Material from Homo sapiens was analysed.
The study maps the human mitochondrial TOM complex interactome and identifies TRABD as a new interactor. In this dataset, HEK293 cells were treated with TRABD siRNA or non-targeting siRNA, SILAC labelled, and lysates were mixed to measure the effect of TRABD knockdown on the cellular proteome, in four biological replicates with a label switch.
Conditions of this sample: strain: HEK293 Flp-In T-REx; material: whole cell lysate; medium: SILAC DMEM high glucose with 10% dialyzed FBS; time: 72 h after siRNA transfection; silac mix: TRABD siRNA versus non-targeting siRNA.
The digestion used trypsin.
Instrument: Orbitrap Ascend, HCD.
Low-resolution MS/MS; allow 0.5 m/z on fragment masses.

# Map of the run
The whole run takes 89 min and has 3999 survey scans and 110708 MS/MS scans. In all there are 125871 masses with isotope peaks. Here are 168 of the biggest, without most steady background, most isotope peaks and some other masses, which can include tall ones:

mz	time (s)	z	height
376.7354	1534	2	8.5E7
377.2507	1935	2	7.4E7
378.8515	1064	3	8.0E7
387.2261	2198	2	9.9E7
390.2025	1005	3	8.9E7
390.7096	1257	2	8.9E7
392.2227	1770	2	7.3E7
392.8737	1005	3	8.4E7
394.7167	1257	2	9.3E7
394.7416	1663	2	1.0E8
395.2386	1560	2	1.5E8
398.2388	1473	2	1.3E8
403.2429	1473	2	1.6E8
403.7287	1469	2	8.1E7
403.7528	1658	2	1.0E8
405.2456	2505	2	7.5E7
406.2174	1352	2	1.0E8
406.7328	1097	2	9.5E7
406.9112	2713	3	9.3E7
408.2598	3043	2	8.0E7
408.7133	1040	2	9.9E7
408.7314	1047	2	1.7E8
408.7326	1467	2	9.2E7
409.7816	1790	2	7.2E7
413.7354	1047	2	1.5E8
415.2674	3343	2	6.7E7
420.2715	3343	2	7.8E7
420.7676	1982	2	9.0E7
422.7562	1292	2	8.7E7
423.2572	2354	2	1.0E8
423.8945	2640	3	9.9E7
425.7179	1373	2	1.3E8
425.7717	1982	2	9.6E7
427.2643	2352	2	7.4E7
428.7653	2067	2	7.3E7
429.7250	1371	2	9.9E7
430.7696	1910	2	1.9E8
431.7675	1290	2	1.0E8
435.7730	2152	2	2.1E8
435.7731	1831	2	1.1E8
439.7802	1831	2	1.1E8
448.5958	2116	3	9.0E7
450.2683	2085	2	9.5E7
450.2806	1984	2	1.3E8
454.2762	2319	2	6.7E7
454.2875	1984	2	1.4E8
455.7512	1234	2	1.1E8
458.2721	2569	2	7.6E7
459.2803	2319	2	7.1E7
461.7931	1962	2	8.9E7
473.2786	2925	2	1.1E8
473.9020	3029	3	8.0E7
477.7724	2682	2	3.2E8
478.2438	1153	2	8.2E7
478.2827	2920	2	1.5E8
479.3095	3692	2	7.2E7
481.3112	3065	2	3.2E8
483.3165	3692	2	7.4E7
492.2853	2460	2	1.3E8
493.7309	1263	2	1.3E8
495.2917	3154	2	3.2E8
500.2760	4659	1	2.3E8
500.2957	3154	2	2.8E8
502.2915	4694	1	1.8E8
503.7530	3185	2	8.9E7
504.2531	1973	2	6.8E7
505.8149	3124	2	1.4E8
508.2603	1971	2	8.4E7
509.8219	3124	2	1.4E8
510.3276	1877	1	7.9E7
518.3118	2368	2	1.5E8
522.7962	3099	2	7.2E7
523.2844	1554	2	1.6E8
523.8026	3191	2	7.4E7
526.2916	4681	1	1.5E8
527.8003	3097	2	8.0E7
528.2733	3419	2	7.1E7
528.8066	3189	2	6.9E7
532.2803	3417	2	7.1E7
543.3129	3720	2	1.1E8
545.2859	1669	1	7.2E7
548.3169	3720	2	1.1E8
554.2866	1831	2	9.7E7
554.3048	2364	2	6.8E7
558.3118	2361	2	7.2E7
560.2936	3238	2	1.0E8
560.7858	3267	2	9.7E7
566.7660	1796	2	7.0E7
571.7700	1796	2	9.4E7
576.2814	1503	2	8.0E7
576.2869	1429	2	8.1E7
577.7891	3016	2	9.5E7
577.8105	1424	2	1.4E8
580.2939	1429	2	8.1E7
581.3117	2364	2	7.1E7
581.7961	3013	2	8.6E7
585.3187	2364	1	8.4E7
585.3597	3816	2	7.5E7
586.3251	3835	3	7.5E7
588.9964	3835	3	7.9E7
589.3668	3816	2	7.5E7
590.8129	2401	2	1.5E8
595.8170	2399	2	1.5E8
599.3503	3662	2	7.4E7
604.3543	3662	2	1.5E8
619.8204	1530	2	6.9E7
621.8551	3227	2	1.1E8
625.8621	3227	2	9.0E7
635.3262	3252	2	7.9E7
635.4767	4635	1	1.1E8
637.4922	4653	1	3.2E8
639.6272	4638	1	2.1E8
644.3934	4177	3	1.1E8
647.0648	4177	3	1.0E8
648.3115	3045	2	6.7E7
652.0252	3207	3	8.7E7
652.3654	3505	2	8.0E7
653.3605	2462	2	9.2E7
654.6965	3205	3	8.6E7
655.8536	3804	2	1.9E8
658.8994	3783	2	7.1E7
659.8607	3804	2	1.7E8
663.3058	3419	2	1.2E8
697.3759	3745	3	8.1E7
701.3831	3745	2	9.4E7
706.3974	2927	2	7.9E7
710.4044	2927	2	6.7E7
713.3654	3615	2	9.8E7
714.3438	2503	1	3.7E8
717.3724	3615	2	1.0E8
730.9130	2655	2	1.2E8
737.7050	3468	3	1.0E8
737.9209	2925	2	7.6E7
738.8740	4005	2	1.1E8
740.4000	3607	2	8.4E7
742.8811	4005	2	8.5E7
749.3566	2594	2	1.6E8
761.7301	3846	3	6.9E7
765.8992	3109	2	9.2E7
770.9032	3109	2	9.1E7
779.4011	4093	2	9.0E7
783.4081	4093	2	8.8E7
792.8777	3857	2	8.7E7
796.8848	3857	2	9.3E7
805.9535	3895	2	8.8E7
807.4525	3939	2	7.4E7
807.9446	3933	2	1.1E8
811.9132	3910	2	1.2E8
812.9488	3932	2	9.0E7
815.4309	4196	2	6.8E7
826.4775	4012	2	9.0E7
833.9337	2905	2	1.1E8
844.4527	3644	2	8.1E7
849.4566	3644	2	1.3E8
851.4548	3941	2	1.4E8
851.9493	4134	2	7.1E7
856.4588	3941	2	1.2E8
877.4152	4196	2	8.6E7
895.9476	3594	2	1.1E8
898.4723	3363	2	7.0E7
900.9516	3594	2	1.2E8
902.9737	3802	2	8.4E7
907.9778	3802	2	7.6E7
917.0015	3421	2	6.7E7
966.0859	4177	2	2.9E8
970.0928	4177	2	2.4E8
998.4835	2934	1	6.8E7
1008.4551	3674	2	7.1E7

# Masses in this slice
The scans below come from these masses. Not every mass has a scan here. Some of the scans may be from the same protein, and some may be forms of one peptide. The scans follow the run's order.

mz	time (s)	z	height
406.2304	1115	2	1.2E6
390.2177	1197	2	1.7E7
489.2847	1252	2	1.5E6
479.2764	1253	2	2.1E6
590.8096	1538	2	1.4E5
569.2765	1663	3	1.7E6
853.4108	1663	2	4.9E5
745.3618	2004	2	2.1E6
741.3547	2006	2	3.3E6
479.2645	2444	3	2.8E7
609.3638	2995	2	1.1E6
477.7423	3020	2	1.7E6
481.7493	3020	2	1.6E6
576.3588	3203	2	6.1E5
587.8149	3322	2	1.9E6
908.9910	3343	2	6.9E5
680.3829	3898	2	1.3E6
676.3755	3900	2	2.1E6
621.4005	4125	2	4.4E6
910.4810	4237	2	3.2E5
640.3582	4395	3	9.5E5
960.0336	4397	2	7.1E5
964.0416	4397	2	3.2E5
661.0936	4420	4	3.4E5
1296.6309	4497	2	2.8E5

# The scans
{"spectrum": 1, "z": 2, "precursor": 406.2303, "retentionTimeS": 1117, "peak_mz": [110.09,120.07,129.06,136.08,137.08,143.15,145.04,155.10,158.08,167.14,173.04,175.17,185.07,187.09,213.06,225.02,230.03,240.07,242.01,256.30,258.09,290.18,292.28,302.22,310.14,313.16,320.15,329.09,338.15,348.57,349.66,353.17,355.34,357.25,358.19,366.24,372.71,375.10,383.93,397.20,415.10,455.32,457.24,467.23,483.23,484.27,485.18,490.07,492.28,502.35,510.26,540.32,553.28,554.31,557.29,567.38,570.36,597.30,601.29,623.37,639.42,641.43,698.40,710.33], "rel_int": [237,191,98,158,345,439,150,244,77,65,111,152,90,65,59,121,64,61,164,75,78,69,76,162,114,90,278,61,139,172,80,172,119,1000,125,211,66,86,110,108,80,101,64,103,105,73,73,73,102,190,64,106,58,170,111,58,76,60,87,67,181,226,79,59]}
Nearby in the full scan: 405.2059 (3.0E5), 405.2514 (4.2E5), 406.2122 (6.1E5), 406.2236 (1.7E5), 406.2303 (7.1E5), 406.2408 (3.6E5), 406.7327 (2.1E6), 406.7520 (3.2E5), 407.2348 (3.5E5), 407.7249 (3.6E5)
Assigned peaks: [(302.22, "y2"), (502.35, "y4"), (639.42, "y5"), (710.33, "y6"), (173.04, "b2"), (310.14, "b3"), (510.26, "b5"), (137.08, "y1-H2O"), (292.28, "b3-H2O"), (492.28, "b5-H2O"), (145.04, "a2"), (155.10, "y1 or b2-H2O"), (110.09, "H immonium"), (120.07, "F immonium")]
Candidates, best first:
  TAHSLFK(+8) (almost certain, 99%)
Source protein: Exportin-2 (CSE1L, P55060)

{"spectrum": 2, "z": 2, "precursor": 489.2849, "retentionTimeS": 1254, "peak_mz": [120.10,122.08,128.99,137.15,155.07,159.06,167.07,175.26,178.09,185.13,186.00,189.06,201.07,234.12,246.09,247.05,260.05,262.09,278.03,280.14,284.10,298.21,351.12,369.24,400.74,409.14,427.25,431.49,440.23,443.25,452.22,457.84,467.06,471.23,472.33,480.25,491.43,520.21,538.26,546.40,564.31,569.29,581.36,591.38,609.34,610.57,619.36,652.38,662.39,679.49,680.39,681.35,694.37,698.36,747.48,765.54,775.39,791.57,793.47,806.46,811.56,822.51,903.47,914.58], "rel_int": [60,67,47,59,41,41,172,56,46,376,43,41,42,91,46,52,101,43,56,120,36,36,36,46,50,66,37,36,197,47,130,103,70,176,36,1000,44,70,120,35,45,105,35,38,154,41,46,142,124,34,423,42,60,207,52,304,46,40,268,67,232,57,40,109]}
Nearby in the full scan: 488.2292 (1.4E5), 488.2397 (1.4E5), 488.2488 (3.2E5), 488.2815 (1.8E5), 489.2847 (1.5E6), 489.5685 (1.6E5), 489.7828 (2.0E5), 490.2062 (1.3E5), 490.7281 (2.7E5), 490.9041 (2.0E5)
Assigned peaks: [(185.13, "y1"), (298.21, "y2"), (369.24, "y3"), (440.23, "y4"), (569.29, "y5"), (698.36, "y6"), (811.56, "y7"), (280.14, "b2"), (538.26, "b4"), (609.34, "b5"), (680.39, "b6"), (793.47, "b7"), (167.07, "y1-H2O"), (520.21, "b4-H2O"), (591.38, "b5-H2O"), (662.39, "b6-H2O"), (775.39, "b7-H2O"), (581.36, "a5"), (652.38, "a6"), (480.25, "parent-H2O²⁺")]
Candidates, best first:
  R(+10)LEEAALR(+10) (almost certain, 99%)
Source protein: PAT complex subunit CCDC47 (CCDC47, Q96A33)

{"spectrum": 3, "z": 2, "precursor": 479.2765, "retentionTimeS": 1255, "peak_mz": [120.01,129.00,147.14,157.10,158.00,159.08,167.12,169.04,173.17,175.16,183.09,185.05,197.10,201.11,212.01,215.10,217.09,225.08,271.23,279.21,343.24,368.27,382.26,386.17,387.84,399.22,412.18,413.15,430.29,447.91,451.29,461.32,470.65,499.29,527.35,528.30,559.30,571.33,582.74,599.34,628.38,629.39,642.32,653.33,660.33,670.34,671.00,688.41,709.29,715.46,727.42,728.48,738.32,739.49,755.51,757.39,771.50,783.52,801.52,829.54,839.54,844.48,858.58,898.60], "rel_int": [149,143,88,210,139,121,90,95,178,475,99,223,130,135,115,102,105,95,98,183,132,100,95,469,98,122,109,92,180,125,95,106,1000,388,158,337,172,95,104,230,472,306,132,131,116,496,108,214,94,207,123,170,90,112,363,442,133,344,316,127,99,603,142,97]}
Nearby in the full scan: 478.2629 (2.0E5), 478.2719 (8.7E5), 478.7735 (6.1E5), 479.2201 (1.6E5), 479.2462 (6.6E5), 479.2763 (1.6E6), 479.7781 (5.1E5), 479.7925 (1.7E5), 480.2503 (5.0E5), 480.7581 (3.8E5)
Assigned peaks: [(175.16, "y1"), (430.29, "y4"), (559.30, "y5"), (688.41, "y6"), (801.52, "y7"), (399.22, "b3"), (528.30, "b4"), (599.34, "b5"), (670.34, "b6"), (783.52, "b7"), (157.10, "y1-H2O"), (382.26, "b3-NH3"), (653.33, "b6-NH3"), (271.23, "y2-NH3 or y5-H2O²⁺"), (470.65, "parent-H2O²⁺")]
Candidates, best first:
  RLEEAALR (almost certain, 99%)
Source protein: PAT complex subunit CCDC47 (CCDC47, Q96A33)

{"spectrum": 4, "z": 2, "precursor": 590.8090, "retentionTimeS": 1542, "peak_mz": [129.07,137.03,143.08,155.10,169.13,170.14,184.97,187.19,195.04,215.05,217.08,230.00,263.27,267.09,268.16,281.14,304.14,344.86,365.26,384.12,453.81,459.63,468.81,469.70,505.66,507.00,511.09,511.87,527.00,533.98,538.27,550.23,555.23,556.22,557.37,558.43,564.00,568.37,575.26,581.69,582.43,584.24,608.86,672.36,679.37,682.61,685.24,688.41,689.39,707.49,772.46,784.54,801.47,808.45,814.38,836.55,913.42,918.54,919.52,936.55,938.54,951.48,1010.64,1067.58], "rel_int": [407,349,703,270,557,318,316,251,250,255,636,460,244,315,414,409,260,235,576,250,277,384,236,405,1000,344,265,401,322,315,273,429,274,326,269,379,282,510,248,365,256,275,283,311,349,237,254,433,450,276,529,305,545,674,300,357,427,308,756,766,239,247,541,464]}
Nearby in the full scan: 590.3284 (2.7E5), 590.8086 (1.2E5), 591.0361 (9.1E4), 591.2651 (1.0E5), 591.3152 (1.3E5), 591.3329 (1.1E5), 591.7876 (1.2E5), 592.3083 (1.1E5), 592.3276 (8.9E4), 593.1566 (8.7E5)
Assigned peaks: [(155.10, "y1"), (268.16, "y2"), (365.26, "y3"), (550.23, "y5"), (679.37, "y6"), (808.45, "y7"), (936.55, "y8"), (468.81, "y8²⁺"), (1067.58, "y9"), (688.41, "b6"), (913.42, "b8"), (217.08, "a2"), (581.69, "parent-H2O²⁺")]
Candidates, best first:
  IMQEEGQPLK(+8) (almost certain, 99%)
Source protein: PAT complex subunit CCDC47 (CCDC47, Q96A33)

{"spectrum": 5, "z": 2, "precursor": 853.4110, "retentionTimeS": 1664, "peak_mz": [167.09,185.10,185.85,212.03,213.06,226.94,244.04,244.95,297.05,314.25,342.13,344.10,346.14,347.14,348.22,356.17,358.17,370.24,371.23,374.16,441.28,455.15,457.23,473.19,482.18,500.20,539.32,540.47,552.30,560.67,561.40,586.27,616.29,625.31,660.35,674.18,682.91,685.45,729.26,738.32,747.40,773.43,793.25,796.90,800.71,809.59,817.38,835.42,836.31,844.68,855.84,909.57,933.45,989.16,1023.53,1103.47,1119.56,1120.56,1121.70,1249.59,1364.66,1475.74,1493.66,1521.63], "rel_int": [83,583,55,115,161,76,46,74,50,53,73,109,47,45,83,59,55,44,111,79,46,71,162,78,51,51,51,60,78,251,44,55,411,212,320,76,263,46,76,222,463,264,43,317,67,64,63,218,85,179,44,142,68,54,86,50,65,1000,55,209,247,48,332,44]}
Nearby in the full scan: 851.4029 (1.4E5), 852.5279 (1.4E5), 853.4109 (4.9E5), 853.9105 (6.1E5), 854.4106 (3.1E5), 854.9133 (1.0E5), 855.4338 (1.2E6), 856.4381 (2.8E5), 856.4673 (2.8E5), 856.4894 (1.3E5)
Assigned peaks: [(185.10, "y1"), (371.23, "y3"), (500.20, "y4"), (660.35, "y5"), (773.43, "y6"), (909.57, "y7"), (455.15, "y7²⁺"), (1023.53, "y8"), (1120.56, "y9"), (560.67, "y9²⁺"), (1249.59, "y10"), (625.31, "y10²⁺"), (1364.66, "y11"), (682.91, "y11²⁺"), (1493.66, "y12"), (747.40, "y12²⁺"), (796.90, "y13²⁺"), (213.06, "b2"), (342.13, "b3"), (457.23, "b4"), (586.27, "b5"), (933.45, "b8"), (1521.63, "b13"), (167.09, "y1-H2O"), (482.18, "y4-H2O"), (1103.47, "y9-NH3"), (616.29, "y10-H2O²⁺"), (1475.74, "y12-H2O"), (738.32, "y12-H2O²⁺"), (314.25, "a3"), (844.68, "parent-H2O²⁺"), (1121.70, "y9 iso1")]
Candidates, best first:
  IVEDEPNK(+8)IC(cam)EADR(+10) (almost certain, 99%)
Source protein: Exportin-2 (CSE1L, P55060)

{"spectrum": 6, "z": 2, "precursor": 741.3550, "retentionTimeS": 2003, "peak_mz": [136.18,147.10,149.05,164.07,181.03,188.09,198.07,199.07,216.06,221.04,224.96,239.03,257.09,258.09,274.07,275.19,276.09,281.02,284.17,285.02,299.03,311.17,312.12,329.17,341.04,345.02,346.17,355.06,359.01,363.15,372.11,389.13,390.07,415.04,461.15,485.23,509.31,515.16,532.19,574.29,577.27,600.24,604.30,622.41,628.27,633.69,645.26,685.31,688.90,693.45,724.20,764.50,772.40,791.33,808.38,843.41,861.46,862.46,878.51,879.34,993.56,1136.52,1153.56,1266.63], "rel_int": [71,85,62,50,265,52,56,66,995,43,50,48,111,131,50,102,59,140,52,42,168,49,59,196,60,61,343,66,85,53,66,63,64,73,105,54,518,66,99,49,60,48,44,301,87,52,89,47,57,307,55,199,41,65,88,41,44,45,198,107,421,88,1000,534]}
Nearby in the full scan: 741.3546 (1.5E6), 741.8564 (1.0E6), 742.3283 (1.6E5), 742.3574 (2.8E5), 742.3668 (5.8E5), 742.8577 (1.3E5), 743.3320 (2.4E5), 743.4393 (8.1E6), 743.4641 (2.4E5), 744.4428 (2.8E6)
Assigned peaks: [(147.10, "y1"), (275.19, "y2"), (346.17, "y3"), (509.31, "y4"), (622.41, "y5"), (693.45, "y6"), (764.50, "y7"), (878.51, "y8"), (993.56, "y9"), (1153.56, "y10"), (577.27, "y10²⁺"), (1266.63, "y11"), (216.06, "b2"), (329.17, "b3"), (604.30, "b5"), (1136.52, "b10"), (257.09, "y2-H2O"), (258.09, "y2-NH3"), (861.46, "y8-NH3"), (198.07, "b2-H2O"), (199.07, "b2-NH3"), (311.17, "b3-H2O"), (312.12, "b3-NH3"), (772.40, "b7-NH3"), (843.41, "b8-NH3"), (188.09, "a2"), (461.15, "a4"), (136.18, "Y immonium"), (879.34, "y8 iso1")]
Candidates, best first:
  SQIC(cam)DNAALYAQK (almost certain, 99%)
Source protein: Exportin-2 (CSE1L, P55060)

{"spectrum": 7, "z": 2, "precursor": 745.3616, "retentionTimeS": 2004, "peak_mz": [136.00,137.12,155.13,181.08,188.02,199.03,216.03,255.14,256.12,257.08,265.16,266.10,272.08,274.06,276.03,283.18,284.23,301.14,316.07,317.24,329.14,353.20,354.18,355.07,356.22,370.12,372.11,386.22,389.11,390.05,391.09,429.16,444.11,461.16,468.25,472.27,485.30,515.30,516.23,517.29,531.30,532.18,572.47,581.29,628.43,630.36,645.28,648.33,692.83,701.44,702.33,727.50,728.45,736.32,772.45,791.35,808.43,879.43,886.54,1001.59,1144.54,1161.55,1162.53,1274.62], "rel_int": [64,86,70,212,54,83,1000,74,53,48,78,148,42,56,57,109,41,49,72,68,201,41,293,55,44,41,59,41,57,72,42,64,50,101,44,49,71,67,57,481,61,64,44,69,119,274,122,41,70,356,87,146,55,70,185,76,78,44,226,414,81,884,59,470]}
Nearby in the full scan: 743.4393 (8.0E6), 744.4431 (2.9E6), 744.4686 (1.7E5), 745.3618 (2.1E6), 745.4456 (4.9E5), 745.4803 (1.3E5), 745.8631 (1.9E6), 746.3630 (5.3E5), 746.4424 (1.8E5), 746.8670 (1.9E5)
Compared with scan 6, this peptide measures about 8.01 Da heavier. Shared peaks include that scan's b2 and b3. Shifted by that mass: scan 6's y1 to 155.13, y2 to 283.18, y3 to 354.18, y4 to 517.29, y5 to 630.36.
Assigned peaks: [(155.13, "y1"), (283.18, "y2"), (354.18, "y3"), (517.29, "y4"), (630.36, "y5"), (701.44, "y6"), (772.45, "y7"), (886.54, "y8"), (1001.59, "y9"), (1161.55, "y10"), (581.29, "y10²⁺"), (1274.62, "y11"), (216.03, "b2"), (329.14, "b3"), (137.12, "y1-H2O"), (265.16, "y2-H2O"), (266.10, "y2-NH3"), (1144.54, "y10-NH3"), (199.03, "b2-NH3"), (472.27, "b4-NH3"), (188.02, "a2"), (301.14, "a3"), (461.16, "a4"), (736.32, "parent-H2O²⁺"), (136.00, "Y immonium"), (355.07, "y3 iso1"), (702.33, "y6 iso1"), (1162.53, "y10 iso1")]
Candidates, best first:
  SQIC(cam)DNAALYAQK(+8) (almost certain, 99%)
Source protein: Exportin-2 (CSE1L, P55060)

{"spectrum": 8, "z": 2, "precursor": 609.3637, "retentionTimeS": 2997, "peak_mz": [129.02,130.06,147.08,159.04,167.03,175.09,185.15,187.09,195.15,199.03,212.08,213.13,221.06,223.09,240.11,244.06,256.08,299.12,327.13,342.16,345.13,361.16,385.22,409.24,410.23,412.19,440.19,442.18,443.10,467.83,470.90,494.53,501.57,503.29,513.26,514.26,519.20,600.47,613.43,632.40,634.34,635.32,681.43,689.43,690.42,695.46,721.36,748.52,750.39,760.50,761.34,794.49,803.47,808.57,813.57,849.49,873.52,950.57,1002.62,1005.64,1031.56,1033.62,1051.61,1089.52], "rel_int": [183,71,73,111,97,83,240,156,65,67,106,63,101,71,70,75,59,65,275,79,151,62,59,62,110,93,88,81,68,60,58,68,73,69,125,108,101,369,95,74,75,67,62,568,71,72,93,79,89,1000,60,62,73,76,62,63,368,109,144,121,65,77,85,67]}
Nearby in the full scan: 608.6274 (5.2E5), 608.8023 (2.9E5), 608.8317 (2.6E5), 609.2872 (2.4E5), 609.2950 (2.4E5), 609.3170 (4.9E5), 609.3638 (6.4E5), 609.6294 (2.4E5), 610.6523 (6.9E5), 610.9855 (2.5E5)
Assigned peaks: [(185.15, "y1"), (256.08, "y2"), (695.46, "y6"), (808.57, "y7"), (1051.61, "y9"), (410.23, "b3"), (750.39, "b6"), (849.49, "b7"), (167.03, "y1-H2O"), (1005.64, "a9"), (600.47, "parent-H2O²⁺")]
Candidates, best first:
  R(+10)QDLLNVLAR(+10) (more likely than not, 70%)
  another sequence or form (less likely, 30%)
Source protein: PAT complex subunit CCDC47 (CCDC47, Q96A33), if the peptide is right

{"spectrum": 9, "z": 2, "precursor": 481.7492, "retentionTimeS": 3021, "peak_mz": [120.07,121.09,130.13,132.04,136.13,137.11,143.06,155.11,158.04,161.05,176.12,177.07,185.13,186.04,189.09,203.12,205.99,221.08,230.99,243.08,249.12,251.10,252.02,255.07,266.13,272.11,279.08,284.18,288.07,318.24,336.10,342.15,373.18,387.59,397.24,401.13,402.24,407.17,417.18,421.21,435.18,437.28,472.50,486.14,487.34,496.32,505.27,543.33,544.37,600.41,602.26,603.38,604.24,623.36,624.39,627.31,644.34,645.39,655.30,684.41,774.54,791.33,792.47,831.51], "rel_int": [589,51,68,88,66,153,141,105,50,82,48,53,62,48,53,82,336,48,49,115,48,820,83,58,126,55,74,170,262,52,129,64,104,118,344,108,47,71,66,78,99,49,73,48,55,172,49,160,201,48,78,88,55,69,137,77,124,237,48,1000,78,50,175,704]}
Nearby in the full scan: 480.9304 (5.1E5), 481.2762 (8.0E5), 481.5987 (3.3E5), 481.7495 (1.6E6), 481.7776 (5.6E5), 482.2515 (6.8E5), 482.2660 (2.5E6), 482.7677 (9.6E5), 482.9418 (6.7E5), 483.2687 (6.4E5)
Assigned peaks: [(155.11, "y1"), (284.18, "y2"), (397.24, "y3"), (496.32, "y4"), (627.31, "y5"), (684.41, "y6"), (831.51, "y7"), (279.08, "b2"), (336.10, "b3"), (137.11, "y1-H2O"), (266.13, "y2-H2O"), (318.24, "b3-H2O"), (251.10, "a2"), (120.07, "F immonium")]
Candidates, best first:
  MFGMVLEK(+8) (almost certain, 99%)
Source protein: Exportin-2 (CSE1L, P55060)

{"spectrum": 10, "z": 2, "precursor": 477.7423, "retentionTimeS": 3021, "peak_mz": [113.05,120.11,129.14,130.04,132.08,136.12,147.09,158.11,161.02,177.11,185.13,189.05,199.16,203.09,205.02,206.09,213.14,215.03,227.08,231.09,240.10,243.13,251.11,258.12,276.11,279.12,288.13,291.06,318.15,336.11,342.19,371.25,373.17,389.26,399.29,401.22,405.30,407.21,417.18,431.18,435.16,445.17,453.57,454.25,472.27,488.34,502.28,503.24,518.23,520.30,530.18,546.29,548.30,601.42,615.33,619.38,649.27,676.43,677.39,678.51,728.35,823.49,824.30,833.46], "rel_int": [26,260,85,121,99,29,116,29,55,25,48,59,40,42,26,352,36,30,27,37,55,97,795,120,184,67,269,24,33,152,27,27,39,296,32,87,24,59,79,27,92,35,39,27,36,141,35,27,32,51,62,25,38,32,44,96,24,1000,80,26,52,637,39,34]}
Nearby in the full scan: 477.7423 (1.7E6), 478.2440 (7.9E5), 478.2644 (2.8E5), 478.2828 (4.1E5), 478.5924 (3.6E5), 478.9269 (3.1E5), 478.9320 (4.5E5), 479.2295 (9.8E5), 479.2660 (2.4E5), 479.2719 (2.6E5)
Against scan 9, the neutral mass is about 8.01 Da lighter. The peaks in common include scan 9's b2 and b3. Moved by the same mass: scan 9's y1 to 147.09, y2 to 276.11, y3 to 389.26, y4 to 488.34, y5 to 619.38.
Assigned peaks: [(147.09, "y1"), (276.11, "y2"), (389.26, "y3"), (488.34, "y4"), (619.38, "y5"), (676.43, "y6"), (823.49, "y7"), (279.12, "b2"), (336.11, "b3"), (129.14, "y1-H2O"), (130.04, "y1-NH3"), (258.12, "y2-H2O"), (371.25, "y3-H2O"), (601.42, "y5-H2O"), (318.15, "b3-H2O"), (548.30, "b5-H2O"), (251.11, "a2"), (120.11, "F immonium"), (677.39, "y6 iso1"), (824.30, "y7 iso1")]
Candidates, best first:
  MFGMVLEK (almost certain, 99%)
Source protein: Exportin-2 (CSE1L, P55060)

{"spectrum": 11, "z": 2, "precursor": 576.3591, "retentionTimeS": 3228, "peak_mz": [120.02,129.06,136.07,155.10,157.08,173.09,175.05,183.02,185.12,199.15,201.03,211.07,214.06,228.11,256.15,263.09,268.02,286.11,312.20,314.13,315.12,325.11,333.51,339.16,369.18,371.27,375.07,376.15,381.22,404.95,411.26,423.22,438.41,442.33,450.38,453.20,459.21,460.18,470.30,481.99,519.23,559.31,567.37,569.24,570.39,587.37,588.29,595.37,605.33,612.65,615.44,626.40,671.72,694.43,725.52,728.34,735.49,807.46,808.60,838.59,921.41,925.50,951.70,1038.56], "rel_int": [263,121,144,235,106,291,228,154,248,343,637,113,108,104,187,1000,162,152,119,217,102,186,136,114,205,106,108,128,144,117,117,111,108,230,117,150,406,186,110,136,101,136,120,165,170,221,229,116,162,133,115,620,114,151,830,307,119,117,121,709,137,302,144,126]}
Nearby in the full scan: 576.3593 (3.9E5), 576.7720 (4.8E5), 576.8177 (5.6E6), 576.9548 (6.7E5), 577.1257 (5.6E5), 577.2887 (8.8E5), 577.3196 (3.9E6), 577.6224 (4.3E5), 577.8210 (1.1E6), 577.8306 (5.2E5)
Assigned peaks: [(155.10, "y1"), (256.15, "y2"), (369.18, "y3"), (569.24, "y5"), (626.40, "y6"), (725.52, "y7"), (838.59, "y8"), (951.70, "y9"), (201.03, "b2"), (314.13, "b3"), (183.02, "b2-H2O"), (173.09, "a2"), (286.11, "a3"), (567.37, "parent-H2O²⁺")]
Candidates, best first:
  EAIIVGSIITK(+8) (almost certain, 99%)
Source protein: Bystin (BYSL, Q13895)

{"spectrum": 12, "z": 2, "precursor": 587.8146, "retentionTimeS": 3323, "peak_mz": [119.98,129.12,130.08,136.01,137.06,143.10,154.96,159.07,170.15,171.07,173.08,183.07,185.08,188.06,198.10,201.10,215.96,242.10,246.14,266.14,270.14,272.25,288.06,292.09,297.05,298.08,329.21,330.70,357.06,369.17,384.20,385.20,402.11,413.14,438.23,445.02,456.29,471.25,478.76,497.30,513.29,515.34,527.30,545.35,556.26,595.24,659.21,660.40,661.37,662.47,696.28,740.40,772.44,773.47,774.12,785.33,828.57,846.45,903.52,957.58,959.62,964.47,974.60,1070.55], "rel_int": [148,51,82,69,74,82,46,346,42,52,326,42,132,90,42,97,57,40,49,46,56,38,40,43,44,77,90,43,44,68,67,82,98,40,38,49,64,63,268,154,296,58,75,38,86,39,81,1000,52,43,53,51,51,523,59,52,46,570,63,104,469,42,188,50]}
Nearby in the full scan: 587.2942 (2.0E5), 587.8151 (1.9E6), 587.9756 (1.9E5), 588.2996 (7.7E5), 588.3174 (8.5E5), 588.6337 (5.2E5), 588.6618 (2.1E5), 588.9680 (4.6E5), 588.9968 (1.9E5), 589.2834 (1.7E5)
Assigned peaks: [(185.08, "y1"), (298.08, "y2"), (369.17, "y3"), (497.30, "y4"), (660.40, "y5"), (330.70, "y5²⁺"), (773.47, "y6"), (959.62, "y7"), (215.96, "b2"), (402.11, "b3"), (515.34, "b4"), (198.10, "b2-H2O"), (384.20, "b3-H2O"), (385.20, "b3-NH3"), (188.06, "a2"), (136.01, "Y immonium"), (159.07, "W immonium")]
Candidates, best first:
  NTWLYQALR(+10) (almost certain, 99%)
Source protein: C-terminal-binding protein 2 (CTBP2, P56545)

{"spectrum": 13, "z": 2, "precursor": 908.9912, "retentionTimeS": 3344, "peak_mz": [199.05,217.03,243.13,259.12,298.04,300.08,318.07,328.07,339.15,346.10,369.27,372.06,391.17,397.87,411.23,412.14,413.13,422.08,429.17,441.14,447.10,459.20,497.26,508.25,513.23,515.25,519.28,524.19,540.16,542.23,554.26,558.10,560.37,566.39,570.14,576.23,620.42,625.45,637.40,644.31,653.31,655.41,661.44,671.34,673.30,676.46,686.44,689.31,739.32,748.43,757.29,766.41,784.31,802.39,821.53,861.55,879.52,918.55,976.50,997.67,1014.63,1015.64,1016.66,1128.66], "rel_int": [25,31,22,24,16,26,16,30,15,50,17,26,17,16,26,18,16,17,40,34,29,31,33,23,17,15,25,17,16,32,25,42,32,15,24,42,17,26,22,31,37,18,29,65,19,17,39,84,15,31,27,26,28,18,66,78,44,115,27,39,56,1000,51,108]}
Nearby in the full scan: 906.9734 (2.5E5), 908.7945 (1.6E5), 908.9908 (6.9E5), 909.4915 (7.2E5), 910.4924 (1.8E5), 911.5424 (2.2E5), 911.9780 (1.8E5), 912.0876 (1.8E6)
Assigned peaks: [(497.26, "y4"), (625.45, "y5"), (821.53, "y7"), (918.55, "y8"), (1015.64, "y9"), (1128.66, "y10"), (447.10, "b4"), (576.23, "b5"), (689.31, "b6"), (997.67, "y9-H2O"), (300.08, "b3-H2O"), (429.17, "b4-H2O"), (671.34, "b6-H2O"), (784.31, "b7-H2O"), (1016.66, "y9 iso1")]
Candidates, best first:
  ETSEELLPPPVQTQIK(+8) (almost certain, 99%)
Source protein: NADH dehydrogenase [ubiquinone] 1 alpha subcomplex assembly factor 2 (NDUFAF2, Q8N183)

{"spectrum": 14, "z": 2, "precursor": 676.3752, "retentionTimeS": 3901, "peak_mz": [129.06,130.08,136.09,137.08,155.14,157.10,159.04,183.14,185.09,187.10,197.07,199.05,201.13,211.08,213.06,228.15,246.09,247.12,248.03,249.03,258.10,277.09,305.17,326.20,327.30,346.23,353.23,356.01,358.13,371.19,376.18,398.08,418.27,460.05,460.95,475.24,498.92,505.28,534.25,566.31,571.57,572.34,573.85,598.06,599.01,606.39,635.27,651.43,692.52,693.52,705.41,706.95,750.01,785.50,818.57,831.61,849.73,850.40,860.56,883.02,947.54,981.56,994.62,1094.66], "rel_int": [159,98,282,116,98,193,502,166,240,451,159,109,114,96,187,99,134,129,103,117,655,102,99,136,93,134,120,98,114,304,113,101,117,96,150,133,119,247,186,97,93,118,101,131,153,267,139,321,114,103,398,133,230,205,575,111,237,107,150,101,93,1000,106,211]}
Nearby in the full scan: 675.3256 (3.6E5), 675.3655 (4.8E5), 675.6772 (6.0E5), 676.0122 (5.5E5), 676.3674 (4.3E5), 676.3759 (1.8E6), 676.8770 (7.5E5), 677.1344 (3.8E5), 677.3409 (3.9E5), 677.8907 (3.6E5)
Assigned peaks: [(305.17, "y3"), (418.27, "y4"), (505.28, "y5"), (606.39, "y6"), (705.41, "y7"), (818.57, "y8"), (981.56, "y9"), (1094.66, "y10"), (187.10, "b2"), (258.10, "b3"), (371.19, "b4"), (534.25, "b5"), (129.06, "y1-H2O"), (159.04, "a2"), (353.23, "b4-H2O or y7²⁺"), (136.09, "Y immonium")]
Candidates, best first:
  DAAIYLVTSLASK (almost certain, 99%)
Source protein: Exportin-2 (CSE1L, P55060)

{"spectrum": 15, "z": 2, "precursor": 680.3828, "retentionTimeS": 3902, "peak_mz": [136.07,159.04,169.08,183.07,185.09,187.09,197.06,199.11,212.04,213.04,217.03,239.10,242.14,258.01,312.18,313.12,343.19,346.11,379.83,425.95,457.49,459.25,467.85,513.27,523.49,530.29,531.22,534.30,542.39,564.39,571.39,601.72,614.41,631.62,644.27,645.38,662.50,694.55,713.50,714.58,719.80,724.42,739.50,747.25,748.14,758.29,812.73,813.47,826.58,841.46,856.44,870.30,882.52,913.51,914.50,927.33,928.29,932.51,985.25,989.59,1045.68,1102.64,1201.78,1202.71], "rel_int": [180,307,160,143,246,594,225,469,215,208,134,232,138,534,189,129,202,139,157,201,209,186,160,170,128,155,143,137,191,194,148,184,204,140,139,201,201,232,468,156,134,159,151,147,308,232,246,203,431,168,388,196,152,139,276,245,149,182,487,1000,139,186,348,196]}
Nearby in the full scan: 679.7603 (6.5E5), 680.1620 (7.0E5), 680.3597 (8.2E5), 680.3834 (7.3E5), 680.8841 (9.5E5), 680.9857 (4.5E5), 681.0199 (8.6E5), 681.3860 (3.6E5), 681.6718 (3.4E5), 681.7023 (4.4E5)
Relative to scan 14, the neutral mass is about 8.02 Da heavier. The peaks in common include that scan's b2, b3 and b5. Moved by the same mass: that scan's y5 to 513.27, y6 to 614.41, y7 to 713.50, y8 to 826.58, y9 to 989.59.
Assigned peaks: [(242.14, "y2"), (513.27, "y5"), (614.41, "y6"), (713.50, "y7"), (826.58, "y8"), (989.59, "y9"), (1102.64, "y10"), (187.09, "b2"), (258.01, "b3"), (534.30, "b5"), (169.08, "b2-H2O"), (159.04, "a2"), (343.19, "a4"), (136.07, "Y immonium"), (714.58, "y7 iso1")]
Candidates, best first:
  DAAIYLVTSLASK(+8) (almost certain, 99%)
Source protein: Exportin-2 (CSE1L, P55060)

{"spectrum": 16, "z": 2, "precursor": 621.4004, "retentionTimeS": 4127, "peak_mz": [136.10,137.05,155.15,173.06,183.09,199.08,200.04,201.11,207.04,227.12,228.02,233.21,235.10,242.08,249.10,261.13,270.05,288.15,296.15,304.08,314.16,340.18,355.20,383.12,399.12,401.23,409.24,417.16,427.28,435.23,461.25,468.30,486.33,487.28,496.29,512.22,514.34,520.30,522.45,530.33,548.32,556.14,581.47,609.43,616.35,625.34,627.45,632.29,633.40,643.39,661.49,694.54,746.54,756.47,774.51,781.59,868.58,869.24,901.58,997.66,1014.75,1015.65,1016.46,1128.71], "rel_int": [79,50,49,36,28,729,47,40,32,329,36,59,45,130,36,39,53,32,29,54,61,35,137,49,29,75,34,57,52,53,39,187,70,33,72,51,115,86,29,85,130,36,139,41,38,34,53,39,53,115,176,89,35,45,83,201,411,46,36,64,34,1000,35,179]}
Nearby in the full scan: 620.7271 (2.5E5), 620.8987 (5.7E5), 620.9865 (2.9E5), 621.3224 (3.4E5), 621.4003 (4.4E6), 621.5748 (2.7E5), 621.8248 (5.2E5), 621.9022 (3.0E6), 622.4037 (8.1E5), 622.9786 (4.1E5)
Assigned peaks: [(155.15, "y1"), (242.08, "y2"), (355.20, "y3"), (468.30, "y4"), (581.47, "y5"), (694.54, "y6"), (781.59, "y7"), (868.58, "y8"), (1015.65, "y9"), (1128.71, "y10"), (227.12, "b2"), (461.25, "b4"), (548.32, "b5"), (661.49, "b6"), (774.51, "b7"), (997.66, "y9-H2O"), (530.33, "b5-H2O"), (643.39, "b6-H2O"), (756.47, "b7-H2O"), (199.08, "a2"), (520.30, "a5"), (633.40, "a6"), (746.54, "a7"), (1016.46, "y9 iso1")]
Candidates, best first:
  ILFSSLILISK(+8) (almost certain, 99%)
Source protein: Exportin-2 (CSE1L, P55060)

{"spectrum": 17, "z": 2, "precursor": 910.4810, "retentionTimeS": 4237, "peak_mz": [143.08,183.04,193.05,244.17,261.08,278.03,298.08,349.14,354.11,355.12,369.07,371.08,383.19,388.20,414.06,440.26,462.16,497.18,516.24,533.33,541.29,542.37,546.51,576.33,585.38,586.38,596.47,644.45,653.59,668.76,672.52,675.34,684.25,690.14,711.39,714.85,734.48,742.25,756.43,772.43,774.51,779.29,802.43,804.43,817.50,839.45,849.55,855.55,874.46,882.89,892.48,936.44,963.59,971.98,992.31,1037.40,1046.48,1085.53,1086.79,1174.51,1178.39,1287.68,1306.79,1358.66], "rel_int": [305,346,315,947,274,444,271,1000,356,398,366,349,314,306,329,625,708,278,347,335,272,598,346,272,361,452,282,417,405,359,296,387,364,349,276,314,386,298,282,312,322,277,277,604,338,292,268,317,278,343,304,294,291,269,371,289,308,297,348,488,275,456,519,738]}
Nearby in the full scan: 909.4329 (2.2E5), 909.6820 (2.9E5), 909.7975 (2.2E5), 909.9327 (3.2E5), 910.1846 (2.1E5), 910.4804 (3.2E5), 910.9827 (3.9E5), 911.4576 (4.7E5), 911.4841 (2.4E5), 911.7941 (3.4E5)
Assigned peaks: [(244.17, "y2"), (542.37, "y5"), (804.43, "y7"), (1046.48, "y9"), (1174.51, "y10"), (1287.68, "y11"), (644.45, "y11²⁺"), (1358.66, "y12"), (278.03, "b2"), (349.14, "b3"), (462.16, "b4"), (533.33, "b5"), (774.51, "b7"), (354.11, "y3-H2O"), (261.08, "b2-NH3"), (756.43, "b7-H2O"), (193.05, "a1")]
Candidates, best first:
  (cam)-YGALALQEIFDGIQPK (more likely than not, 65%)
  another sequence or form (less likely, 35%)
Source protein: Exportin-2 (CSE1L, P55060), if the peptide is right

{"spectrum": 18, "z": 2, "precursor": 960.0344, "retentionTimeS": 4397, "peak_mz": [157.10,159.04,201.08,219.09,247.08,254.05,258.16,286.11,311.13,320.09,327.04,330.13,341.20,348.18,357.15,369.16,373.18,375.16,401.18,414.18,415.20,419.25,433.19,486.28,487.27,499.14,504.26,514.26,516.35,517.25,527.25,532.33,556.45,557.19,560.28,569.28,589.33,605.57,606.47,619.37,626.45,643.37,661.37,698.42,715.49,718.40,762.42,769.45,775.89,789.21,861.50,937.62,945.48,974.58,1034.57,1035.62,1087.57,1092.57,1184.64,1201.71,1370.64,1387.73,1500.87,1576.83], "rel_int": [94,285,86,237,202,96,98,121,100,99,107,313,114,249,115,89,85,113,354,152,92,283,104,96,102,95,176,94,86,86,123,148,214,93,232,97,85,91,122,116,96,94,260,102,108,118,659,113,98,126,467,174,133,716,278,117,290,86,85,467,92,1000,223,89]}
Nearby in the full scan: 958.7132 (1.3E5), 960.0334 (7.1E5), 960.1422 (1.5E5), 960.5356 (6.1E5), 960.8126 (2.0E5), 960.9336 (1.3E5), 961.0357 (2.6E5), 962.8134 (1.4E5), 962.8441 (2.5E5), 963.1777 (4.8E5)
Assigned peaks: [(375.16, "y3"), (560.28, "y5"), (661.37, "y6"), (762.42, "y7"), (861.50, "y8"), (974.58, "y9"), (1087.57, "y10"), (1201.71, "y11"), (1387.73, "y12"), (1500.87, "y13"), (247.08, "b2"), (348.18, "b3"), (419.25, "b4"), (532.33, "b5"), (718.40, "b6"), (945.48, "b8"), (486.28, "y4-NH3"), (643.37, "y6-H2O"), (1184.64, "y11-NH3"), (330.13, "b3-H2O"), (401.18, "b4-H2O"), (514.26, "b5-H2O"), (219.09, "a2"), (504.26, "a5"), (159.04, "W immonium")]
Candidates, best first:
  FVTAIWNLLVTTGQEVK (almost certain, 99%)
Source protein: Exportin-2 (CSE1L, P55060)

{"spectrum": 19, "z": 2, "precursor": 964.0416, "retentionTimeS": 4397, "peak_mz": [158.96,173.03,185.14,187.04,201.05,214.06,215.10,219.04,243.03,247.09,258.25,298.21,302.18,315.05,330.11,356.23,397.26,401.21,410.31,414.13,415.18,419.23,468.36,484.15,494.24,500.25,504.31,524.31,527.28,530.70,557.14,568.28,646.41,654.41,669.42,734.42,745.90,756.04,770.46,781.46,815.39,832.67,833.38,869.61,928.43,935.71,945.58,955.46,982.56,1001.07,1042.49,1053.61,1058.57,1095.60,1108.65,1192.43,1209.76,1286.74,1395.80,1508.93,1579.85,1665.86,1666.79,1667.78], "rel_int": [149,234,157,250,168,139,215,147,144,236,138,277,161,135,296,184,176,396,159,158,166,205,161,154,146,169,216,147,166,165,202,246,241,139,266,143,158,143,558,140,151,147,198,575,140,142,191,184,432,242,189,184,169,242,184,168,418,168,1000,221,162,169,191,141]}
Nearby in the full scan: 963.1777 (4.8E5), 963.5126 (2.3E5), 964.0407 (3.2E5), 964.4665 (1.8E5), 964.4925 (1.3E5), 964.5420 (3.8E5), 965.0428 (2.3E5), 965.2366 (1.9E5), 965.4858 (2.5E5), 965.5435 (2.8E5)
Compared with scan 18, this peptide measures about 8.01 Da heavier. Recurring here: scan 18's b2, b4 and b8. Moved by the same mass: that scan's y5 to 568.28, y6 to 669.42, y7 to 770.46, y8 to 869.61, y9 to 982.56.
Assigned peaks: [(568.28, "y5"), (669.42, "y6"), (770.46, "y7"), (869.61, "y8"), (982.56, "y9"), (1095.60, "y10"), (1209.76, "y11"), (1395.80, "y12"), (1508.93, "y13"), (1579.85, "y14"), (247.09, "b2"), (419.23, "b4"), (945.58, "b8"), (1058.57, "b9"), (494.24, "y4-NH3"), (401.21, "b4-H2O"), (815.39, "b7-NH3"), (219.04, "a2"), (504.31, "a5")]
Candidates, best first:
  FVTAIWNLLVTTGQEVK(+8) (almost certain, 99%)
Source protein: Exportin-2 (CSE1L, P55060)

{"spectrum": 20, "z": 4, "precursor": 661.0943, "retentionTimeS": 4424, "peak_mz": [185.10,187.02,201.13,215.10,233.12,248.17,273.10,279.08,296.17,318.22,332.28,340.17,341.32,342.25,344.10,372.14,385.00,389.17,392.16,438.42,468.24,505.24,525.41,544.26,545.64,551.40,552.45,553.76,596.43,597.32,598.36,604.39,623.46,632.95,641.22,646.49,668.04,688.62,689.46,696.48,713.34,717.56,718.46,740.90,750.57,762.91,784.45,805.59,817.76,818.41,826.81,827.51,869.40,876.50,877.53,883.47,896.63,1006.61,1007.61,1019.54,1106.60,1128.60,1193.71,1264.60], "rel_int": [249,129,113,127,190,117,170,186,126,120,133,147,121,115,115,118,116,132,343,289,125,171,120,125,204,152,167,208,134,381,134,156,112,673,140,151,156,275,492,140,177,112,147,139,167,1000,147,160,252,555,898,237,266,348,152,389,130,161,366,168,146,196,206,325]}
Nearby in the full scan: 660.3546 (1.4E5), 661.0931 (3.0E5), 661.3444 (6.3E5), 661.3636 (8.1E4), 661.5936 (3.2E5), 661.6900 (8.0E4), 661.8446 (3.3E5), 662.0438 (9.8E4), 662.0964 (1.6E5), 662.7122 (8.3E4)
Assigned peaks: [(318.22, "y2"), (718.46, "y5"), (1007.61, "y7"), (1106.60, "y8"), (553.76, "y8²⁺"), (1193.71, "y9"), (597.32, "y9²⁺"), (762.91, "y12²⁺"), (883.47, "y14²⁺"), (1019.54, "y17²⁺"), (713.34, "y18³⁺"), (279.08, "b2"), (392.16, "b3"), (505.24, "b4"), (604.39, "b5"), (876.50, "b8"), (632.95, "b11²⁺"), (818.41, "b15²⁺"), (689.46, "y11²⁺ or b12²⁺"), (826.81, "y13²⁺ or y21³⁺"), (1264.60, "y10 or b11"), (877.53, "b8 iso1")]
Candidates, best first:
  YDLLVSNAIQFLASVC(cam)ER(+10)PHYK(+8) (almost certain, 99%)
Source protein: Exportin-2 (CSE1L, P55060)

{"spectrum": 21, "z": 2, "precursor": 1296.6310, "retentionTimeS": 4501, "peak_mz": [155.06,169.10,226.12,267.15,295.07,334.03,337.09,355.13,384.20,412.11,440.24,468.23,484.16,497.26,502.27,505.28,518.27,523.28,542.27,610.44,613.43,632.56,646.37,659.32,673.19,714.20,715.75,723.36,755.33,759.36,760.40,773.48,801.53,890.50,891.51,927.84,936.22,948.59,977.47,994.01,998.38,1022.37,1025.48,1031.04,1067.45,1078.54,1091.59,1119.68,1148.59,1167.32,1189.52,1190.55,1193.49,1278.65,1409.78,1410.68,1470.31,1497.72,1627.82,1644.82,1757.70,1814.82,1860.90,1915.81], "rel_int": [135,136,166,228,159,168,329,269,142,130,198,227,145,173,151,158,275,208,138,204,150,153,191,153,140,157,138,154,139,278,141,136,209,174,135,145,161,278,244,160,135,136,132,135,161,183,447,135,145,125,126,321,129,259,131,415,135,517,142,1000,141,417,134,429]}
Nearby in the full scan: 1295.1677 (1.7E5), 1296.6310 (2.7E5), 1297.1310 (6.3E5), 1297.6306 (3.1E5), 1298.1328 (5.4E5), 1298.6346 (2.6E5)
Assigned peaks: [(155.06, "y1"), (226.12, "y2"), (518.27, "y4"), (646.37, "y5"), (759.36, "y6"), (890.50, "y7"), (977.47, "y8"), (1091.59, "y9"), (1190.55, "y10"), (1410.68, "y12"), (1497.72, "y13"), (1644.82, "y14"), (1814.82, "y16"), (1915.81, "y17"), (295.07, "b2"), (948.59, "b9"), (1627.82, "y14-NH3"), (659.32, "b6-H2O"), (1078.54, "b10-NH3"), (267.15, "a2")]
Candidates, best first:
  FFEGPVTGIFSGYVNSMLQEYAK(+8) (almost certain, 98%)
Source protein: Exportin-2 (CSE1L, P55060)

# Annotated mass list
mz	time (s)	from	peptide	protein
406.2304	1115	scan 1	TAHSLFK(+8)	CSE1L
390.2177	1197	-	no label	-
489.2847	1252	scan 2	R(+10)LEEAALR(+10)	CCDC47
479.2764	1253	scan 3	RLEEAALR	CCDC47
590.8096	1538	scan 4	IMQEEGQPLK(+8)	CCDC47
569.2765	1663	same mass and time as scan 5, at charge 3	IVEDEPNK(+8)IC(cam)EADR(+10)	CSE1L
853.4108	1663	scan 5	IVEDEPNK(+8)IC(cam)EADR(+10)	CSE1L
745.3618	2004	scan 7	SQIC(cam)DNAALYAQK(+8)	CSE1L
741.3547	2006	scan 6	SQIC(cam)DNAALYAQK	CSE1L
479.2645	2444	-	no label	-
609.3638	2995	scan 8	R(+10)QDLLNVLAR(+10) (uncertain)	CCDC47, if the peptide is right
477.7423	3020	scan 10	MFGMVLEK	CSE1L
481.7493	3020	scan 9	MFGMVLEK(+8)	CSE1L
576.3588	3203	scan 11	EAIIVGSIITK(+8)	BYSL
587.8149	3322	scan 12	NTWLYQALR(+10)	CTBP2
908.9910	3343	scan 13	ETSEELLPPPVQTQIK(+8)	NDUFAF2
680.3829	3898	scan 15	DAAIYLVTSLASK(+8)	CSE1L
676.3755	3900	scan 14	DAAIYLVTSLASK	CSE1L
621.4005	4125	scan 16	ILFSSLILISK(+8)	CSE1L
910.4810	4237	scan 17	(cam)-YGALALQEIFDGIQPK (uncertain)	CSE1L, if the peptide is right
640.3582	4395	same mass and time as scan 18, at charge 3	FVTAIWNLLVTTGQEVK	CSE1L
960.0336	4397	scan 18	FVTAIWNLLVTTGQEVK	CSE1L
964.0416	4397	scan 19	FVTAIWNLLVTTGQEVK(+8)	CSE1L
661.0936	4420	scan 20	YDLLVSNAIQFLASVC(cam)ER(+10)PHYK(+8)	CSE1L
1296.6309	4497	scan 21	FFEGPVTGIFSGYVNSMLQEYAK(+8)	CSE1L

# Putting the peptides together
- Scans 1, 5, 6, 7, 9, 10, 14, 15, 16, 18, 19, 20 and 21: 9 peptides of Exportin-2 (CSE1L, P55060). These scans cover residues 76-89, 152-158, 207-217, 269-281, 293-331, 396-418, 428-440 and 817-824 of its 971 residues. Scan 17 may belong here too.
- Scans 2, 3 and 4: 2 peptides of PAT complex subunit CCDC47 (CCDC47, Q96A33). These scans cover residues 342-351 and 455-462 of its 483 residues. Scan 8 may belong here too.